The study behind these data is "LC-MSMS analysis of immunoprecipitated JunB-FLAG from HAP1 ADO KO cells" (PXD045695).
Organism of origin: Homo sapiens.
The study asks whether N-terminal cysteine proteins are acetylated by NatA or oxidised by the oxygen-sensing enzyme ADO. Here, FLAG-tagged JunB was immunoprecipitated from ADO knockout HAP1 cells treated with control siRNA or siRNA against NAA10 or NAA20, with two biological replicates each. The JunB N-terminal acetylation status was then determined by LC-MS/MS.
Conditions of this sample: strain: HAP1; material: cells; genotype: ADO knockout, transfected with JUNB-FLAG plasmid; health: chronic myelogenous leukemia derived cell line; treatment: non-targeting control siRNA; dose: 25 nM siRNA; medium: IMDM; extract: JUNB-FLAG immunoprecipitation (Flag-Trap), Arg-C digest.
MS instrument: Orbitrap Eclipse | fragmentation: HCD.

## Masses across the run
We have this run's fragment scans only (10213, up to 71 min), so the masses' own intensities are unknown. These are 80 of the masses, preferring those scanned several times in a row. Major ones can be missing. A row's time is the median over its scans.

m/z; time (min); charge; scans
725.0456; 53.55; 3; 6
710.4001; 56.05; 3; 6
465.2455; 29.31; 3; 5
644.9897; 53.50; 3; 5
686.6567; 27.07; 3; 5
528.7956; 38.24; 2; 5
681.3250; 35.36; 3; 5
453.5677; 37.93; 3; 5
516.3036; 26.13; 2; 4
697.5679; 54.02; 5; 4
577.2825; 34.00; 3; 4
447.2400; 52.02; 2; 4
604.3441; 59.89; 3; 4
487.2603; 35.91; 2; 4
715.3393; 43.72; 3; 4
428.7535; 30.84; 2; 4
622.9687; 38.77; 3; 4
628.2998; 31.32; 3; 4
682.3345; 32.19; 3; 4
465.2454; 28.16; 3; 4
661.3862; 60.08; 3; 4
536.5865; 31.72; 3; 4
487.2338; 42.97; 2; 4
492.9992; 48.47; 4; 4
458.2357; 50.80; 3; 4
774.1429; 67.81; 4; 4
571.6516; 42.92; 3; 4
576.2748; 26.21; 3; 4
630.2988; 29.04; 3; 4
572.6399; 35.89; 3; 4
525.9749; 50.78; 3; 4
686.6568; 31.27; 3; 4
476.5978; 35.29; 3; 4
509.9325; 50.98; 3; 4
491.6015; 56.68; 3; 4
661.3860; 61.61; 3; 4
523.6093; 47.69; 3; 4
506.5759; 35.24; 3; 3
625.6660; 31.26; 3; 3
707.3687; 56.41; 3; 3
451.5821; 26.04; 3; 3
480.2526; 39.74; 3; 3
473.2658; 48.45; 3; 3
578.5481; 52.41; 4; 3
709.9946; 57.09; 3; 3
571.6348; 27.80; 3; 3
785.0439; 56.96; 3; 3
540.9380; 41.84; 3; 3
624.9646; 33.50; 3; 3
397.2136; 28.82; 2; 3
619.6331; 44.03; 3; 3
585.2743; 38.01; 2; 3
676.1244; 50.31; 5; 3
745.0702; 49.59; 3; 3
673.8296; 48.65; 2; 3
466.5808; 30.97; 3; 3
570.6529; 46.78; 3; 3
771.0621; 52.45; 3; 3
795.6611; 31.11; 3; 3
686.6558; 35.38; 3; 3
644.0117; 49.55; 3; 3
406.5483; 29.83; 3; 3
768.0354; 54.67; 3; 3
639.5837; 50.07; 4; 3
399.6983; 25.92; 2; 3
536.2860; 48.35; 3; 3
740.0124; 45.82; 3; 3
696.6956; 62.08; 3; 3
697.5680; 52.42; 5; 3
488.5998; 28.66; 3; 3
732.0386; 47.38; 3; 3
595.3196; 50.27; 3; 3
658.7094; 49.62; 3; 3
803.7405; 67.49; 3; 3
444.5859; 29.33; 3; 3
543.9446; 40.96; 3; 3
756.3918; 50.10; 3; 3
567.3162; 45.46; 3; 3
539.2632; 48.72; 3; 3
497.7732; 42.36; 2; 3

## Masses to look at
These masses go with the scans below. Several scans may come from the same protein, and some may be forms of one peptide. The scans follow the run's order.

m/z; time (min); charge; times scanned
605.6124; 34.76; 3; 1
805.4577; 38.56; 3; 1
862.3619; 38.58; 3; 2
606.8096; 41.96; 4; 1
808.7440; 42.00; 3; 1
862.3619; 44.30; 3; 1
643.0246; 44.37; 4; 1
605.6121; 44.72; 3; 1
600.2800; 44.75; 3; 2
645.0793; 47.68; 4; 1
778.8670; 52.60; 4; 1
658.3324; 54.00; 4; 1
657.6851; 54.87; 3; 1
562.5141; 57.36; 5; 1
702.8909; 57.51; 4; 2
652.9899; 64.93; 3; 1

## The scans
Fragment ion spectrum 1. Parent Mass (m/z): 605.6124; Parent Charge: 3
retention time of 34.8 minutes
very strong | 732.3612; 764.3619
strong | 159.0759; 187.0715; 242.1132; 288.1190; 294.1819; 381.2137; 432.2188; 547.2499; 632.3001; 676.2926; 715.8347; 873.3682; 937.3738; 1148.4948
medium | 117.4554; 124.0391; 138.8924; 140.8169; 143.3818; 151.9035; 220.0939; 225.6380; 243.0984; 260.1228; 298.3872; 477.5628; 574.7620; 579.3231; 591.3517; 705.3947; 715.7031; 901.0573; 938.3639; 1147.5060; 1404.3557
Match: DATPPVSPINM[+15.9949]EDQER, 0.99
Protein: Transcription factor JunB (JUNB, P17275)
Peak assignments:
m/z 159.08: a2
m/z 187.07: b2
m/z 260.12: a3
m/z 288.12: b3
m/z 294.18: internal-PPV
m/z 381.21: internal-PPVS
m/z 432.22: y3
m/z 547.25: y4
m/z 591.35: internal-PPVSPI
m/z 676.29: y5
m/z 715.83: y12^2+
m/z 732.36: y13-CH4SO^2+
m/z 764.36: y13^2+
m/z 873.37: y7-CH4SO
m/z 937.37: y7
m/z 1147.51: y9

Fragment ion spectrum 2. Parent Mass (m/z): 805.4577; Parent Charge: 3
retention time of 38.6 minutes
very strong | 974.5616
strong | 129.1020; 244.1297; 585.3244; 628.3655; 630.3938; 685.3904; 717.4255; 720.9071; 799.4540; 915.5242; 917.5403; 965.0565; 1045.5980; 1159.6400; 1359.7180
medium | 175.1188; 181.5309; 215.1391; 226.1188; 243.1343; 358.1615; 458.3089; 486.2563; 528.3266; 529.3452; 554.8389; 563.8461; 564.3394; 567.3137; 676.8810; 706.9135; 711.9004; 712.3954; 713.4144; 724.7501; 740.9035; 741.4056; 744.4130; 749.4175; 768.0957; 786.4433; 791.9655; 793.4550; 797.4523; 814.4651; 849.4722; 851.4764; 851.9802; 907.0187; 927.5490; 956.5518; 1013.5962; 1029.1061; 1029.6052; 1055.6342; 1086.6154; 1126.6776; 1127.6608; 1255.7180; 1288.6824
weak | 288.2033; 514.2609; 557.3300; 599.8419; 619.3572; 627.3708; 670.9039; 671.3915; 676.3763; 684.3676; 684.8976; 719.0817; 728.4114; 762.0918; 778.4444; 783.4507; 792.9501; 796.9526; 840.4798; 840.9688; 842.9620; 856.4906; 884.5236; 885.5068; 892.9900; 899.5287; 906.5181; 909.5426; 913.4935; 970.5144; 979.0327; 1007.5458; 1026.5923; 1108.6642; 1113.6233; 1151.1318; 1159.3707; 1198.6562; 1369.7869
Match: LEDKVKTLKAENAGLSSTAGLLR, 0.99
Protein: Transcription factor JunB (JUNB, P17275)
Peak assignments:
m/z 175.12: y1
m/z 215.14: a2
m/z 243.13: b2
m/z 244.13: internal-DK
m/z 288.20: y2
m/z 358.16: b3
m/z 458.31: y4
m/z 486.26: b4
m/z 528.33: b9^2+
m/z 529.35: y5
m/z 554.84: b10-H2O^2+
m/z 557.33: a5
m/z 563.85: b10^2+
m/z 567.31: b5-H2O
m/z 585.32: b5
m/z 619.36: b11-H2O^2+
m/z 628.37: b11^2+
m/z 630.39: y6
m/z 676.38: b12-H2O^2+
m/z 676.88: b12-NH3^2+
m/z 685.39: b12^2+
m/z 711.90: b13-H2O^2+
m/z 712.40: b13-NH3^2+
m/z 713.41: b6
m/z 717.43: y7
m/z 720.91: b13^2+
m/z 724.75: y21^3+
m/z 740.90: b14-NH3^2+
m/z 741.41: b14-NH3^2+ isotope
m/z 744.41: y15^2+
m/z 749.42: b14^2+
m/z 786.44: y8-H2O
m/z 796.95: b15-H2O^2+
m/z 799.45: prec-H2O^3+
m/z 814.47: b7
m/z 840.48: b16-H2O^2+
m/z 840.97: b16-NH3^2+
m/z 842.96: y17-NH3^2+
m/z 849.47: b16^2+
m/z 851.48: y17^2+
m/z 851.98: y17^2+ isotope
m/z 892.99: b17^2+
m/z 899.53: y9-H2O
m/z 906.52: y18-H2O^2+
m/z 907.02: y18-NH3^2+
m/z 909.54: b8-H2O
m/z 915.52: y18^2+
m/z 917.54: y9
m/z 927.55: b8
m/z 956.55: y10-H2O
m/z 965.06: y19^2+
m/z 970.51: b19-NH3^2+
m/z 974.56: y10
m/z 979.03: b19^2+
m/z 1007.55: b20^2+
m/z 1029.11: y20^2+
m/z 1029.61: y20^2+ isotope
m/z 1045.60: y11
m/z 1055.63: b9
m/z 1086.62: y21^2+
m/z 1108.66: b10-H2O
m/z 1126.68: b10
m/z 1151.13: y22^2+
m/z 1159.64: y12
m/z 1255.72: b11
m/z 1288.68: y13
m/z 1359.72: y14

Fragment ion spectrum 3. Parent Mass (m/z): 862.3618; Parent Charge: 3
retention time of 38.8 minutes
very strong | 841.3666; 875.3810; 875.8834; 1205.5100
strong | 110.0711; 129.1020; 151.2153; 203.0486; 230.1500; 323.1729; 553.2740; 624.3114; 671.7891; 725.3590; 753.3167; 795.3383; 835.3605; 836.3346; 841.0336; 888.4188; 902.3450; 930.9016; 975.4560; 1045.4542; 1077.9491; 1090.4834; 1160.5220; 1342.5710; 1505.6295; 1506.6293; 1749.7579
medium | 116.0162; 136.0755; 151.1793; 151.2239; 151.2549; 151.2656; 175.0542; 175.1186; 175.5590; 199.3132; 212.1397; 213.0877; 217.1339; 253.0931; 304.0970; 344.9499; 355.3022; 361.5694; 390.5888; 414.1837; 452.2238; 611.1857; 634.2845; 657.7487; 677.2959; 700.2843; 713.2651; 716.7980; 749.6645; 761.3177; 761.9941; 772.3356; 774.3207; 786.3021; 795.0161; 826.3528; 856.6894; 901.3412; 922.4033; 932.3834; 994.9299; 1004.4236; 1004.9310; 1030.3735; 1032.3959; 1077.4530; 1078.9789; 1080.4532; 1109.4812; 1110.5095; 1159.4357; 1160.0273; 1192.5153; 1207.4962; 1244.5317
Match: [+42.0106]-C[+57.0215]TKM[+15.9949]EQPFYHDDSYTATGYGR, 0.99
Protein: Transcription factor JunB (JUNB, P17275)
Peak assignments:
m/z 110.07: immonium H
m/z 136.08: immonium Y
m/z 175.05: a1
m/z 175.12: y1
m/z 203.05: b1
m/z 212.14: internal-TK-H2O
m/z 230.15: internal-TK
m/z 253.09: internal-HD
m/z 304.10: b2
m/z 414.18: b3-H2O
m/z 452.22: y4
m/z 553.27: y5
m/z 624.31: y6
m/z 671.79: y12^2+
m/z 725.36: y7
m/z 753.32: y13^2+
m/z 772.34: b6-CH4SO
m/z 795.02: y20^3+
m/z 836.33: b6
m/z 841.03: prec-CH4SO^3+
m/z 841.37: prec-CH4SO^3+ isotope
m/z 856.69: prec-NH3^3+
m/z 875.38: y15^2+
m/z 875.88: y15^2+ isotope
m/z 888.42: y8
m/z 930.90: y16-NH3^2+
m/z 975.46: y9
m/z 994.93: y17-H2O^2+
m/z 1045.45: y18-CH4SO^2+
m/z 1077.45: y18^2+
m/z 1077.95: y18^2+ isotope
m/z 1080.45: b8
m/z 1090.48: y10
m/z 1205.51: y11
m/z 1342.57: y12
m/z 1505.63: y13
m/z 1506.63: y13 isotope
m/z 1749.76: y15

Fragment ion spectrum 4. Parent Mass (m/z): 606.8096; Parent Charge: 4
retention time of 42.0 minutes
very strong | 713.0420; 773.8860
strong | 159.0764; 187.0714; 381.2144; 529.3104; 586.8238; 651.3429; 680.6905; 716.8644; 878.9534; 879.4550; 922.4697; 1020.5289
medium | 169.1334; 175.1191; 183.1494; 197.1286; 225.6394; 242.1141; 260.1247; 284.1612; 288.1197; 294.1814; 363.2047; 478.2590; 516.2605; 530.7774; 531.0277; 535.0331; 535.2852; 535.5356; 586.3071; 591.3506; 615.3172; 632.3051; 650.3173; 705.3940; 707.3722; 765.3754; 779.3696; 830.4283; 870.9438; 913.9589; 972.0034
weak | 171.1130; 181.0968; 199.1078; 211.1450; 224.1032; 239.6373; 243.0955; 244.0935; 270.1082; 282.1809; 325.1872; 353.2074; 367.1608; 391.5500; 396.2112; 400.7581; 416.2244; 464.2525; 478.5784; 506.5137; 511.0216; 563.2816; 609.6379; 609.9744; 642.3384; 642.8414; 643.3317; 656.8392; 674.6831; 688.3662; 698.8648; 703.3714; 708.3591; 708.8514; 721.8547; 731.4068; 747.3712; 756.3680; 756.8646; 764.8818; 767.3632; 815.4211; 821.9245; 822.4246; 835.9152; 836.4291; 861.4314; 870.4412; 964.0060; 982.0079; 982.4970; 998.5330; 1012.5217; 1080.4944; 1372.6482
Relative to scan 1, the neutral mass is about 609.39 Da heavier. Shared peaks include scan 1's b2 and b3. Shifted by that mass, divided by the ion's charge: that scan's y12^2+ to 1020.53 (y17^2+ here).
Match: DATPPVSPINMEDQERIKVER, 0.99
Protein: Transcription factor JunB (JUNB, P17275)
Peak assignments:
m/z 159.08: a2
m/z 169.13: internal-PV-CO
m/z 171.11: internal-TP-CO
m/z 175.12: y1
m/z 181.10: internal-TP-H2O
m/z 183.15: internal-PI-CO
m/z 187.07: b2
m/z 197.13: internal-PV
m/z 199.11: internal-TP
m/z 211.15: internal-PI
m/z 244.09: internal-DQ
m/z 260.12: a3
m/z 270.11: b3-H2O
m/z 284.16: internal-PVS
m/z 288.12: b3
m/z 294.18: internal-PPV
m/z 325.19: internal-PIN
m/z 353.21: y8^3+
m/z 367.16: b4-H2O
m/z 381.21: internal-PPVS
m/z 391.55: y9^3+
m/z 400.76: y6^2+
m/z 516.26: y12^3+
m/z 529.31: y8^2+
m/z 535.03: y18^4+
m/z 535.29: y18^4+ isotope
m/z 535.54: y18^4+ 2nd isotope
m/z 563.28: b6-H2O
m/z 586.31: y14^3+
m/z 586.82: y9^2+
m/z 591.35: internal-PPVSPI
m/z 615.32: y15^3+
m/z 642.34: y10-H2O^2+
m/z 642.84: y10-H2O^2+ isotope
m/z 650.32: b7-H2O
m/z 651.34: y10^2+
m/z 680.69: y17^3+
m/z 708.36: y11-NH3^2+
m/z 713.04: y18^3+
m/z 716.86: y11^2+
m/z 747.37: b8-H2O
m/z 764.88: y12-H2O^2+
m/z 765.38: b8
m/z 773.89: y12^2+
m/z 830.43: y13^2+
m/z 870.44: y14-NH3^2+
m/z 870.94: y14-NH3^2+ isotope
m/z 878.95: y14^2+
m/z 879.46: y14^2+ isotope
m/z 913.96: y15-NH3^2+
m/z 922.47: y15^2+
m/z 972.00: y16^2+
m/z 1020.53: y17^2+

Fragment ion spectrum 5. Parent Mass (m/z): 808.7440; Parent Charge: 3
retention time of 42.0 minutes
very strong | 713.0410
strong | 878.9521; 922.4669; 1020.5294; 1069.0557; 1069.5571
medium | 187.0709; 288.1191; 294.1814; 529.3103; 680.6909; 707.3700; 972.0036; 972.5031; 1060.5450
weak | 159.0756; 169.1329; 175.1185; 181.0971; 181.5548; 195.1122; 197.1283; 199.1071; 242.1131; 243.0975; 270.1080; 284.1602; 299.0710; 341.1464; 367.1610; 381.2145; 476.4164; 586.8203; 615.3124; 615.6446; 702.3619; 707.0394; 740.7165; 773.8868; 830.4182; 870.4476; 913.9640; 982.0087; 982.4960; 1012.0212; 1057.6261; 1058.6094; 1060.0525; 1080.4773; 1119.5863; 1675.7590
Same neutral mass as scan 4, at another charge and at about the same time. The peaks in common include that scan's y9^2+, y12^2+, y13^2+, y14^2+, y15^2+, y16^2+, y17^2+ and y18^3+.
Match: DATPPVSPINMEDQERIKVER, 0.99
Protein: Transcription factor JunB (JUNB, P17275)
Peak assignments:
m/z 159.08: a2
m/z 169.13: internal-PV-CO
m/z 175.12: y1
m/z 181.10: internal-TP-H2O
m/z 187.07: b2
m/z 195.11: internal-PP
m/z 197.13: internal-PV
m/z 199.11: internal-TP
m/z 270.11: b3-H2O
m/z 284.16: internal-PVS
m/z 288.12: b3
m/z 294.18: internal-PPV
m/z 367.16: b4-H2O
m/z 381.21: internal-PPVS
m/z 529.31: y8^2+
m/z 586.82: y9^2+
m/z 713.04: y18^3+
m/z 773.89: y12^2+
m/z 830.42: y13^2+
m/z 870.45: y14-NH3^2+
m/z 878.95: y14^2+
m/z 913.96: y15-NH3^2+
m/z 922.47: y15^2+
m/z 972.00: y16^2+
m/z 972.50: y16^2+ isotope
m/z 1012.02: y17-NH3^2+
m/z 1020.53: y17^2+
m/z 1060.05: y18-H2O^2+
m/z 1060.55: y18-NH3^2+
m/z 1069.06: y18^2+
m/z 1069.56: y18^2+ isotope
m/z 1119.59: y19^2+

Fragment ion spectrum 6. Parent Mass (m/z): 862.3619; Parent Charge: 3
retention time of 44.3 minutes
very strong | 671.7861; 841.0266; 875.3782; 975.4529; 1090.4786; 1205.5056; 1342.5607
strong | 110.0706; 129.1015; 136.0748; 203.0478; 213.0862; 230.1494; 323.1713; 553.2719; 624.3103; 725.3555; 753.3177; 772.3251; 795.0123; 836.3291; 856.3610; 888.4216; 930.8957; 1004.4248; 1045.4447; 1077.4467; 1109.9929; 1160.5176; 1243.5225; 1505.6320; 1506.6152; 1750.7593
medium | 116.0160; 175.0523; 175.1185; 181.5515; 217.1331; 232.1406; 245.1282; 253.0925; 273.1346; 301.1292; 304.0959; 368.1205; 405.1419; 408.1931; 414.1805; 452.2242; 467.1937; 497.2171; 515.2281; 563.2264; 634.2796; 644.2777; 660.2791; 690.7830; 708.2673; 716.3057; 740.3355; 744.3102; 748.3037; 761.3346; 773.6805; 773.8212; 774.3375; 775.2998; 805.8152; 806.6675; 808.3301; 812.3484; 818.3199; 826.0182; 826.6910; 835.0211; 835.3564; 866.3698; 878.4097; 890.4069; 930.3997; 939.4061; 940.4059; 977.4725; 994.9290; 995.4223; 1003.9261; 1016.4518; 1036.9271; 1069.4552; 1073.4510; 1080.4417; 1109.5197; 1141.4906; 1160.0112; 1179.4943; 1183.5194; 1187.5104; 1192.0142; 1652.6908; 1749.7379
Same precursor as scan 3, but 5 min later. Shared peaks include scan 3's y12, y12^2+, y13, y13^2+, y15, y15^2+, y18^2+ and y20^3+.
Match: [+42.0106]-C[+57.0215]TKM[+15.9949]EQPFYHDDSYTATGYGR, 0.99
Protein: Transcription factor JunB (JUNB, P17275)
Peak assignments:
m/z 110.07: immonium H
m/z 136.07: immonium Y
m/z 175.05: a1
m/z 175.12: y1
m/z 203.05: b1
m/z 217.13: internal-PF-CO
m/z 230.15: internal-TK
m/z 232.14: y2
m/z 245.13: internal-PF
m/z 253.09: internal-HD
m/z 273.13: internal-YH-CO
m/z 301.13: internal-YH
m/z 304.10: b2
m/z 368.12: internal-HDD
m/z 405.14: internal-M[+15.9949]EQ
m/z 408.19: internal-PFY
m/z 414.18: b3-H2O
m/z 452.22: y4
m/z 467.19: b7^2+
m/z 515.23: b4-CH4SO
m/z 553.27: y5
m/z 563.23: internal-FYHD
m/z 624.31: y6
m/z 660.28: internal-PFYHD
m/z 671.79: y12^2+
m/z 690.78: b10^2+
m/z 708.27: b5
m/z 725.36: y7
m/z 744.31: y13-H2O^2+
m/z 748.30: b11^2+
m/z 753.32: y13^2+
m/z 761.33: y19^3+
m/z 772.33: b6-CH4SO
m/z 775.30: internal-PFYHDD
m/z 795.01: y20^3+
m/z 805.82: b12^2+
m/z 808.33: a6
m/z 818.32: b6-H2O
m/z 836.33: b6
m/z 841.03: prec-CH4SO^3+
m/z 856.36: prec-H2O^3+
m/z 866.37: y15-H2O^2+
m/z 875.38: y15^2+
m/z 888.42: y8
m/z 930.40: y16-H2O^2+
m/z 930.90: y16-NH3^2+
m/z 939.41: y16^2+
m/z 975.45: y9
m/z 994.93: y17-H2O^2+
m/z 995.42: y17-NH3^2+
m/z 1003.93: y17^2+
m/z 1004.42: y17^2+ isotope
m/z 1016.45: b8-CH4SO
m/z 1045.44: y18-CH4SO^2+
m/z 1073.45: y10-NH3
m/z 1077.45: y18^2+
m/z 1080.44: b8
m/z 1090.48: y10
m/z 1141.49: y19^2+
m/z 1160.01: y20-CH4SO^2+
m/z 1160.52: y20-CH4SO^2+ isotope
m/z 1192.01: y20^2+
m/z 1205.51: y11
m/z 1243.52: b9
m/z 1342.56: y12
m/z 1505.63: y13
m/z 1652.69: y14
m/z 1749.74: y15

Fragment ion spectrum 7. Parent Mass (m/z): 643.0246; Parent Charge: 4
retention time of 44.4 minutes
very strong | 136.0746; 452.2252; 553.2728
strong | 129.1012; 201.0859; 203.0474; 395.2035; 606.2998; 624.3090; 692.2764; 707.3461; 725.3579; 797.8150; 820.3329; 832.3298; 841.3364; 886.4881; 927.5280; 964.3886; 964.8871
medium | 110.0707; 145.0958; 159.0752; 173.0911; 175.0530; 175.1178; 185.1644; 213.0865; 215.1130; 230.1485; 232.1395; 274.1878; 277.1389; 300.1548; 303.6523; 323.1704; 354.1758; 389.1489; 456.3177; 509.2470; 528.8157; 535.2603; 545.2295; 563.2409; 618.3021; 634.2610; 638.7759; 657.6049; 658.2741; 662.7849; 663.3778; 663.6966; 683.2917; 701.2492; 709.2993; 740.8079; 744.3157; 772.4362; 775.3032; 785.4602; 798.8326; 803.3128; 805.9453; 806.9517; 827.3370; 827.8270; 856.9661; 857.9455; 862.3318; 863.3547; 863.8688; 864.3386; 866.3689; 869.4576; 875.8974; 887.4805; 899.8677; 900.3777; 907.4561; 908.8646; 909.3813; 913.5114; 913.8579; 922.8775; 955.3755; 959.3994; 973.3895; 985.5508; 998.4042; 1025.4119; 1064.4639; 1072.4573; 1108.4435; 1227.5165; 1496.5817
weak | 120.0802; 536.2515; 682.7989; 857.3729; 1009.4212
Relative to scan 3, the neutral mass is about 15.99 Da lighter. Shared peaks include that scan's b1, y1, y4, y5, y6 and y7. Moved by the same mass: that scan's b6 to 820.33, b8 to 1064.46.
Match: [+42.0106]-C[+57.0215]TKMEQPFYHDDSYTATGYGR, 0.99
Protein: Transcription factor JunB (JUNB, P17275)
Peak assignments:
m/z 110.07: immonium H
m/z 120.08: immonium F
m/z 136.07: immonium Y
m/z 145.10: internal-TA-CO
m/z 159.08: internal-TG
m/z 173.09: internal-TA
m/z 175.05: a1
m/z 175.12: y1
m/z 203.05: b1
m/z 215.11: y2-NH3
m/z 230.15: internal-TK
m/z 232.14: y2
m/z 277.14: y5^2+
m/z 303.65: y6-H2O^2+
m/z 354.18: y7-H2O^2+
m/z 389.15: internal-MEQ
m/z 395.20: y3
m/z 452.23: y4
m/z 535.26: y5-H2O
m/z 536.25: y5-NH3
m/z 545.23: b4-H2O
m/z 553.27: y5
m/z 563.24: b4
m/z 606.30: y6-H2O
m/z 624.31: y6
m/z 638.78: prec-NH3^4+
m/z 662.78: y12-H2O^2+
m/z 682.80: b10^2+
m/z 692.28: b5
m/z 707.35: y7-H2O
m/z 725.36: y7
m/z 744.32: y13-H2O^2+
m/z 775.30: internal-PFYHDD
m/z 797.82: b12^2+
m/z 803.31: b6-NH3
m/z 820.33: b6
m/z 832.33: b13-H2O^2+
m/z 841.34: b13^2+
m/z 866.37: y15-H2O^2+
m/z 913.86: b14-H2O^2+
m/z 922.88: b14^2+
m/z 964.39: b15-H2O^2+
m/z 964.89: b15-NH3^2+
m/z 973.39: b15^2+
m/z 1064.46: b8
m/z 1072.46: y10-H2O
m/z 1227.52: b9

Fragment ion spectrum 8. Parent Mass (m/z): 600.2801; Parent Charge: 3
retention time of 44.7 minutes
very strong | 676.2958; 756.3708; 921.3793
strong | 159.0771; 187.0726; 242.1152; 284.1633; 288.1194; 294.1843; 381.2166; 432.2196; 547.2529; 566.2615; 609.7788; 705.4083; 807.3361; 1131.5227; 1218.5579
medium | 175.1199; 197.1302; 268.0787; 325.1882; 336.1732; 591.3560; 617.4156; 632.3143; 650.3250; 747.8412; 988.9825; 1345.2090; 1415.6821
Compared with scan 1, this peptide measures about 16.00 Da lighter. Recurring here: scan 1's b2, b3, y3, y4 and y5. Shifted by that mass, divided by the ion's charge: scan 1's y7 to 921.38, y9 to 1131.52, y13^2+ to 756.37.
Match: DATPPVSPINMEDQER, 0.99
Protein: Transcription factor JunB (JUNB, P17275)
Peak assignments:
m/z 159.08: a2
m/z 175.12: y1
m/z 187.07: b2
m/z 197.13: internal-PV
m/z 284.16: internal-PVS
m/z 288.12: b3
m/z 294.18: internal-PPV
m/z 325.19: internal-PIN
m/z 381.22: internal-PPVS
m/z 432.22: y3
m/z 547.25: y4
m/z 566.26: y9^2+
m/z 591.36: internal-PPVSPI
m/z 609.78: y10^2+
m/z 650.33: b7-H2O
m/z 676.30: y5
m/z 756.37: y13^2+
m/z 807.34: y6
m/z 921.38: y7
m/z 1131.52: y9
m/z 1218.56: y10

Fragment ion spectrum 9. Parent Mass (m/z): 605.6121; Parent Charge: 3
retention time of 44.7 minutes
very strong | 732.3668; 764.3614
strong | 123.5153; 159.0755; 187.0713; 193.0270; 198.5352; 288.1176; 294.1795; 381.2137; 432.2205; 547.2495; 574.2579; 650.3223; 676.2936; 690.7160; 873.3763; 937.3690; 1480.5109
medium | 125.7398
Same precursor as scan 1, but 10 min later. The peaks in common include that scan's b2, b3, y3, y4, y5, y7 and y13^2+.
Match: DATPPVSPINM[+15.9949]EDQER, 0.90
Protein: Transcription factor JunB (JUNB, P17275)
Peak assignments:
m/z 159.08: a2
m/z 187.07: b2
m/z 288.12: b3
m/z 294.18: internal-PPV
m/z 381.21: internal-PPVS
m/z 432.22: y3
m/z 547.25: y4
m/z 574.26: y9^2+
m/z 650.32: b7-H2O
m/z 676.29: y5
m/z 732.37: y13-CH4SO^2+
m/z 764.36: y13^2+
m/z 873.38: y7-CH4SO
m/z 937.37: y7

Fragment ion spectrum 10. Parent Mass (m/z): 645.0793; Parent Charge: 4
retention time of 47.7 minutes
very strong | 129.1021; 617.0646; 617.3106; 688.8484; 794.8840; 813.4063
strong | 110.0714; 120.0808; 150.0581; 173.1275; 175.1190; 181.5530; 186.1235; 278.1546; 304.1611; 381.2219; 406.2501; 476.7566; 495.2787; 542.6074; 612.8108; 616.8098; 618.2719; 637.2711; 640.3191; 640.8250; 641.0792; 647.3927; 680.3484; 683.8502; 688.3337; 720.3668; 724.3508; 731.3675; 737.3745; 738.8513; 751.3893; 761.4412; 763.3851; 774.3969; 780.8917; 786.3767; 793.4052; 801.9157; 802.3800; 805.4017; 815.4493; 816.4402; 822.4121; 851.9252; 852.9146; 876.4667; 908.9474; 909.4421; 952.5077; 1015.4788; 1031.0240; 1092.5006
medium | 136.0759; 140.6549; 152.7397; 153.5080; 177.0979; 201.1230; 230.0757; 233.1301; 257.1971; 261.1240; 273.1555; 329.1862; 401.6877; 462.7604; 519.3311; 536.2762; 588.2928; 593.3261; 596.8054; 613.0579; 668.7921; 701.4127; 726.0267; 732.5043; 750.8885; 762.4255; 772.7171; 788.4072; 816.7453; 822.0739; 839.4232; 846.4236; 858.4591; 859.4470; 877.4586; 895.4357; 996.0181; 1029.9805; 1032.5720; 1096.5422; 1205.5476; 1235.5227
Match: ISGKMALNHPYFNDLDNQIKKM, 0.99
Protein: Cyclin-dependent kinase 1 (CDK1, P06493)
Peak assignments:
m/z 110.07: immonium H
m/z 120.08: immonium F
m/z 136.08: immonium Y
m/z 150.06: y1
m/z 173.13: a2
m/z 201.12: b2
m/z 261.12: y2-NH3
m/z 273.16: internal-SGK
m/z 278.15: y2
m/z 381.22: y6^2+
m/z 406.25: y3
m/z 476.76: b9^2+
m/z 495.28: y8^2+
m/z 519.33: y4
m/z 542.61: y13^3+
m/z 588.29: y14^3+
m/z 616.81: y21^4+
m/z 617.06: y21^4+ isotope
m/z 617.31: y21^4+ 2nd isotope
m/z 640.83: prec-NH3^4+
m/z 641.08: prec-NH3^4+ isotope
m/z 647.39: y5
m/z 680.35: b12^2+
m/z 701.41: b7
m/z 731.37: y18^3+
m/z 737.37: b13^2+
m/z 761.44: y6
m/z 786.38: b14-NH3^2+
m/z 794.88: b14^2+
m/z 813.41: y13^2+
m/z 815.45: b8
m/z 822.07: y21^3+
m/z 822.41: y21^3+ isotope
m/z 858.46: y7-H2O
m/z 859.45: y7-NH3
m/z 876.47: y7
m/z 908.95: b16^2+
m/z 909.44: b16^2+ isotope
m/z 952.51: b9
m/z 1029.98: b18^2+
m/z 1031.02: y17^2+
m/z 1096.54: y18^2+

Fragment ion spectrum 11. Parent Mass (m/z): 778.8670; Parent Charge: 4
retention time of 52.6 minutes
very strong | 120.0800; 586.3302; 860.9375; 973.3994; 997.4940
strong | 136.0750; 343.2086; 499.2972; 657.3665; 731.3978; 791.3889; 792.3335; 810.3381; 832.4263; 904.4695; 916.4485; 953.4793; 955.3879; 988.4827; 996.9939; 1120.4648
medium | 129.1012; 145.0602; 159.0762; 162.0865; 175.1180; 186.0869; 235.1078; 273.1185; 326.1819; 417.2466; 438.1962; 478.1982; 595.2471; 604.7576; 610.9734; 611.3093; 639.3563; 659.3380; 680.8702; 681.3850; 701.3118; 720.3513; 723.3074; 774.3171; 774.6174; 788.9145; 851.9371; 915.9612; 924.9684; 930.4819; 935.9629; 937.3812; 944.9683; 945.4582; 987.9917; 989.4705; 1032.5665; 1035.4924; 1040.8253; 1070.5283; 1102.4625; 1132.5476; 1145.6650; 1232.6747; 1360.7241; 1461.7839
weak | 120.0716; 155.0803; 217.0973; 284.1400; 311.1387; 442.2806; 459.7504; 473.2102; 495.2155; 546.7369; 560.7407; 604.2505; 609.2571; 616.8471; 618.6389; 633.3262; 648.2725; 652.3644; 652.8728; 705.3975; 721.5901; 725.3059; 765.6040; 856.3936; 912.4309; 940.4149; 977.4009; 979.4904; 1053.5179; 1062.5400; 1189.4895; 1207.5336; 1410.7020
Match: GPGPEGGGGGSYFSGQGSDTGASLKLASSELER, 0.95
Protein: Transcription factor JunB (JUNB, P17275)
Peak assignments:
m/z 120.08: immonium F
m/z 136.08: immonium Y
m/z 145.06: internal-GS
m/z 155.08: b2
m/z 159.08: internal-TG
m/z 175.12: y1
m/z 186.09: internal-GQ
m/z 217.10: internal-FS-H2O
m/z 235.11: internal-FS
m/z 273.12: internal-SGQ
m/z 311.14: internal-YF
m/z 417.25: y3
m/z 438.20: b5
m/z 495.22: b6
m/z 609.26: b8
m/z 616.85: y11^2+
m/z 633.33: y5
m/z 648.27: b9-H2O
m/z 652.36: y12^2+
m/z 680.87: y13^2+
m/z 720.35: y6
m/z 723.31: b10
m/z 731.40: y14^2+
m/z 774.62: prec-NH3^4+
m/z 788.91: y15^2+
m/z 791.39: y7
m/z 792.33: b11-H2O
m/z 810.34: b11
m/z 832.43: y16^2+
m/z 851.94: y17-H2O^2+
m/z 860.94: y17^2+
m/z 904.47: y8
m/z 915.96: y18-H2O^2+
m/z 916.45: y18-NH3^2+
m/z 924.97: y18^2+
m/z 944.97: y19-NH3^2+
m/z 953.48: y19^2+
m/z 955.39: b12-H2O
m/z 973.40: b12
m/z 987.99: y20-H2O^2+
m/z 988.48: y20-NH3^2+
m/z 996.99: y20^2+
m/z 997.49: y20^2+ isotope
m/z 1032.57: y9
m/z 1070.53: y21^2+
m/z 1102.46: b13-H2O
m/z 1120.46: b13
m/z 1145.67: y10
m/z 1189.49: b14-H2O
m/z 1232.67: y11
m/z 1360.72: y13
m/z 1461.78: y14

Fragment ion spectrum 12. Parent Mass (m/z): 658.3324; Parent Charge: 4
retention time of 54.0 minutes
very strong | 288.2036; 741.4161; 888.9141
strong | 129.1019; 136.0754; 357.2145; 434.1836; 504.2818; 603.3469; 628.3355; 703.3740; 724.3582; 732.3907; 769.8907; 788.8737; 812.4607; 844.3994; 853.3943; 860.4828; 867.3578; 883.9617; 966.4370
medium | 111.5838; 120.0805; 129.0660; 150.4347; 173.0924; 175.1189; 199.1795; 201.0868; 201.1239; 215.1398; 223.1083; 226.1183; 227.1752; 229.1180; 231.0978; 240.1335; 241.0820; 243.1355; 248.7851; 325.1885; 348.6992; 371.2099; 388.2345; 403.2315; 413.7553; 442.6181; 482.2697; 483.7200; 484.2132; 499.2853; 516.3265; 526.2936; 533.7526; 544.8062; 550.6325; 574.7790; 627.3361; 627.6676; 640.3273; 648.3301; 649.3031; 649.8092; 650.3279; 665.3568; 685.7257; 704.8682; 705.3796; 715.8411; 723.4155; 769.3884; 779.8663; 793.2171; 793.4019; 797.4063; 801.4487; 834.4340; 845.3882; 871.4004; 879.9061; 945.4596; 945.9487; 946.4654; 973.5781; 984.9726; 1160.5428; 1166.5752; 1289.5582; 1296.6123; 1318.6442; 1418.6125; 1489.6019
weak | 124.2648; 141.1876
Match: LEKEQLLAEEEDDDLKEVTDLR, 0.99
Protein: Leucine-rich repeat and calponin homology domain-containing protein 2 (LRCH2, Q5VUJ6)
Peak assignments:
m/z 173.09: internal-AE-CO
m/z 175.12: y1
m/z 199.18: internal-LL-CO
m/z 201.09: internal-AE
m/z 201.12: internal-VT
m/z 215.14: a2
m/z 227.18: internal-LL
m/z 229.12: internal-DL
m/z 243.14: b2
m/z 288.20: y2
m/z 325.19: y8^3+
m/z 357.21: internal-DLK
m/z 371.21: b6^2+
m/z 403.23: y3
m/z 482.27: b4-H2O
m/z 499.29: internal-KEQL
m/z 504.28: y4
m/z 544.81: y9^2+
m/z 603.35: y5
m/z 628.34: b5
m/z 648.33: b11-NH3^2+
m/z 715.84: y12-NH3^2+
m/z 723.42: b6-H2O
m/z 724.36: y12^2+
m/z 732.39: y6
m/z 741.42: b6
m/z 779.87: y13-H2O^2+
m/z 788.87: y13^2+
m/z 844.40: y14-H2O^2+
m/z 853.39: y14^2+
m/z 860.48: y7
m/z 879.91: y15-H2O^2+
m/z 888.91: y15^2+
m/z 945.46: y16^2+
m/z 973.58: y8
m/z 1166.58: b10-NH3
m/z 1318.64: y11

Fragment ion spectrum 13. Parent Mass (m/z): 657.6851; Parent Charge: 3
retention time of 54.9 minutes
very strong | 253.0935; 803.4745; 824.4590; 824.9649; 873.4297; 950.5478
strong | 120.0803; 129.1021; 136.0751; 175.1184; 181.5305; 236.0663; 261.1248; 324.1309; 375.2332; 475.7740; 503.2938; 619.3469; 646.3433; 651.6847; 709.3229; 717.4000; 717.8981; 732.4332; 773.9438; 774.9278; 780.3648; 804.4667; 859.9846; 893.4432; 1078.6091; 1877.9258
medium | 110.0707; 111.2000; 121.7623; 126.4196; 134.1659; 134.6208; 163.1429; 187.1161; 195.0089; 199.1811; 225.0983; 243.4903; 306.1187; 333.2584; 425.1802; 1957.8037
Match: DHATLNGALQFATKQLSR, 0.99
Protein: DDB1- and CUL4-associated factor 16 (DCAF16, Q9NXF7)
Peak assignments:
m/z 110.07: immonium H
m/z 120.08: immonium F
m/z 175.12: y1
m/z 225.10: a2
m/z 253.09: b2
m/z 306.12: b3-H2O
m/z 324.13: b3
m/z 375.23: y3
m/z 425.18: b4
m/z 475.77: y8^2+
m/z 503.29: y4
m/z 619.35: y17^3+
m/z 651.68: prec-H2O^3+
m/z 709.32: b7
m/z 717.40: y13^2+
m/z 717.90: y13^2+ isotope
m/z 732.43: y6
m/z 773.94: y14^2+
m/z 780.36: b8
m/z 803.47: y7
m/z 824.46: y15^2+
m/z 824.96: y15^2+ isotope
m/z 859.98: y16^2+
m/z 893.44: b9
m/z 950.55: y8
m/z 1078.61: y9

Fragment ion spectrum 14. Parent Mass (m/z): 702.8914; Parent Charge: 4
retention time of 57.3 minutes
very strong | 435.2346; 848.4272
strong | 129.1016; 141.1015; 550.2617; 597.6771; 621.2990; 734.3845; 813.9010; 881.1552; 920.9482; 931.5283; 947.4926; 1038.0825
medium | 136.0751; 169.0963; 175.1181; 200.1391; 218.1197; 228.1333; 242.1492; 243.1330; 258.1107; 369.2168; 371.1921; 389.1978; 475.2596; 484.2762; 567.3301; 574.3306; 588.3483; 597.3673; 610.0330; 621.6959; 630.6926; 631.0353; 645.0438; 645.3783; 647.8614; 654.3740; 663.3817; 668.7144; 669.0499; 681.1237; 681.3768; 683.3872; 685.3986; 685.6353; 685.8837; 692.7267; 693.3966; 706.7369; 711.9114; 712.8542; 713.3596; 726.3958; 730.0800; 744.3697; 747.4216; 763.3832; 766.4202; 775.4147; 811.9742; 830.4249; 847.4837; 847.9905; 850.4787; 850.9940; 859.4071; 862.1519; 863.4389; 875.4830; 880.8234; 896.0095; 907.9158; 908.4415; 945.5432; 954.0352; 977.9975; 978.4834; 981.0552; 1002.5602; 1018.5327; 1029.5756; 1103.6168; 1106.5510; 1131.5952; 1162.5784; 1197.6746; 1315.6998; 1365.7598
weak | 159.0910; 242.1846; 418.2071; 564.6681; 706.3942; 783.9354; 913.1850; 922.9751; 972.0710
Match: APGGLSLHDYKLLKPSLAVNLADPYR, 0.99
Protein: Transcription factor JunB (JUNB, P17275)
Peak assignments:
m/z 136.08: immonium Y
m/z 141.10: a2
m/z 169.10: b2
m/z 175.12: y1
m/z 200.14: internal-NL-CO
m/z 218.12: y3^2+
m/z 228.13: internal-NL
m/z 242.18: internal-KL
m/z 418.21: y3-NH3
m/z 435.23: y3
m/z 550.26: y4
m/z 597.68: b17^3+
m/z 621.30: y5
m/z 654.37: b19^3+
m/z 683.39: b13^2+
m/z 692.73: y18^3+
m/z 730.08: b21^3+
m/z 734.38: y6
m/z 747.42: b14^2+
m/z 830.42: b9-H2O
m/z 848.43: b9
m/z 880.82: y24^3+
m/z 881.16: y24^3+ isotope
m/z 896.01: b17^2+
m/z 913.19: y25^3+
m/z 931.53: b18^2+
m/z 947.49: y8
m/z 972.07: b19-H2O^2+
m/z 981.06: b19^2+
m/z 1018.53: y9
m/z 1029.58: b20-NH3^2+
m/z 1038.08: b20^2+
m/z 1131.60: y10
m/z 1315.70: y12
m/z 1365.76: b13

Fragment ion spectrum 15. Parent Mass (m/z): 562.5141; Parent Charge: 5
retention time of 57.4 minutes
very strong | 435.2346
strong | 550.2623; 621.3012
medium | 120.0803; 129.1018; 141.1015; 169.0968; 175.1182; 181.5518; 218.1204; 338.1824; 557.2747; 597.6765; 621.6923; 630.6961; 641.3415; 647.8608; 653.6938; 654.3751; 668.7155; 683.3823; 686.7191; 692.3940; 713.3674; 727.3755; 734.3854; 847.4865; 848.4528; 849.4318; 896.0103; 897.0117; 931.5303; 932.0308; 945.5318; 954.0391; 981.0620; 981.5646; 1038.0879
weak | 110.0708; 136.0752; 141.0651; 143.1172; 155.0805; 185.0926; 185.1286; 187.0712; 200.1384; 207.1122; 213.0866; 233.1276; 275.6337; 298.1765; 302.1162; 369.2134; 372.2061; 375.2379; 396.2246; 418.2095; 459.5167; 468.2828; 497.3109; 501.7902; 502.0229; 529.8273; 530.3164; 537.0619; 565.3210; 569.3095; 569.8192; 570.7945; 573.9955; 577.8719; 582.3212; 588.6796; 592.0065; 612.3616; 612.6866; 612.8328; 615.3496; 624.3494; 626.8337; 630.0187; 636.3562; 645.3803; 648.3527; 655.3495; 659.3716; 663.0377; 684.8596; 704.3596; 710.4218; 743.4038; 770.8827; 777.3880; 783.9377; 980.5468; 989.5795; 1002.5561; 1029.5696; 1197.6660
The same neutral mass as scan 14, in a different charge state and at about the same time. Recurring here: scan 14's b19^3+, b20^2+, y1, y3, y3^2+, y4, y5 and y6.
Match: APGGLSLHDYKLLKPSLAVNLADPYR, 0.99
Protein: Transcription factor JunB (JUNB, P17275)
Peak assignments:
m/z 110.07: immonium H
m/z 136.08: immonium Y
m/z 141.10: a2
m/z 155.08: internal-PG
m/z 169.10: b2
m/z 175.12: y1
m/z 185.09: internal-PS
m/z 185.13: internal-LA
m/z 187.07: internal-AD
m/z 213.09: internal-DP
m/z 218.12: y3^2+
m/z 275.63: y4^2+
m/z 298.18: internal-PSL
m/z 338.18: y2
m/z 369.21: internal-PSLA
m/z 396.22: b5
m/z 418.21: y3-NH3
m/z 435.23: y3
m/z 468.28: internal-PSLAV
m/z 550.26: y4
m/z 582.32: internal-PSLAVN
m/z 597.68: b17^3+
m/z 621.30: y5
m/z 626.83: b12^2+
m/z 654.38: b19^3+
m/z 683.38: b13^2+
m/z 692.39: b20^3+
m/z 734.39: y6
m/z 896.01: b17^2+
m/z 931.53: b18^2+
m/z 932.03: b18^2+ isotope
m/z 981.06: b19^2+
m/z 981.56: b19^2+ isotope
m/z 1029.57: b20-NH3^2+
m/z 1038.09: b20^2+

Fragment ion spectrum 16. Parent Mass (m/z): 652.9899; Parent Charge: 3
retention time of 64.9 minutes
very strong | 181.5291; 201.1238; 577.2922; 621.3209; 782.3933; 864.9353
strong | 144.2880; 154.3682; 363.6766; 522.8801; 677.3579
Match: DIPDYLC[+57.0215]GKISFELMR, 0.60
Protein: E3 ubiquitin-protein ligase CHIP (STUB1, Q9UNE7), if the peptide is right
Peak assignments:
m/z 201.12: a2
m/z 677.36: y11^2+
m/z 782.39: y6
m/z 864.94: y14^2+

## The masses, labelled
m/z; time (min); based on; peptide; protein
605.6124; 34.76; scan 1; DATPPVSPINM[+15.9949]EDQER; JUNB
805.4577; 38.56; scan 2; LEDKVKTLKAENAGLSSTAGLLR; JUNB
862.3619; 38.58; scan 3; [+42.0106]-C[+57.0215]TKM[+15.9949]EQPFYHDDSYTATGYGR; JUNB
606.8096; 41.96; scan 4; DATPPVSPINMEDQERIKVER; JUNB
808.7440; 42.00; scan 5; DATPPVSPINMEDQERIKVER; JUNB
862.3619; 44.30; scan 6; [+42.0106]-C[+57.0215]TKM[+15.9949]EQPFYHDDSYTATGYGR; JUNB
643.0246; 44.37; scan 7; [+42.0106]-C[+57.0215]TKMEQPFYHDDSYTATGYGR; JUNB
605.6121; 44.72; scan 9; DATPPVSPINM[+15.9949]EDQER; JUNB
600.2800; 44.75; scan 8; DATPPVSPINMEDQER; JUNB
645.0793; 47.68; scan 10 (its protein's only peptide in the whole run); ISGKMALNHPYFNDLDNQIKKM; CDK1 (rests on one peptide)
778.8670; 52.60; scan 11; GPGPEGGGGGSYFSGQGSDTGASLKLASSELER; JUNB
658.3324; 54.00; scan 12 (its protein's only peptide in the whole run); LEKEQLLAEEEDDDLKEVTDLR; LRCH2 (rests on one peptide)
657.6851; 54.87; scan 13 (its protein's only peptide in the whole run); DHATLNGALQFATKQLSR; DCAF16 (rests on one peptide)
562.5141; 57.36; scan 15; APGGLSLHDYKLLKPSLAVNLADPYR; JUNB
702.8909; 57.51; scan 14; APGGLSLHDYKLLKPSLAVNLADPYR; JUNB
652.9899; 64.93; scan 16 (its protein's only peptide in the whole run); DIPDYLC[+57.0215]GKISFELMR (uncertain); STUB1, if the peptide is right (rests on one peptide)

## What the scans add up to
- Scans 1, 2, 3, 4, 5, 6, 7, 8, 9, 11, 14 and 15: 6 peptides of Transcription factor JunB (JUNB, P17275). These scans cover residues 2-48, 57-89, 253-273 and 296-318 of its 347 residues.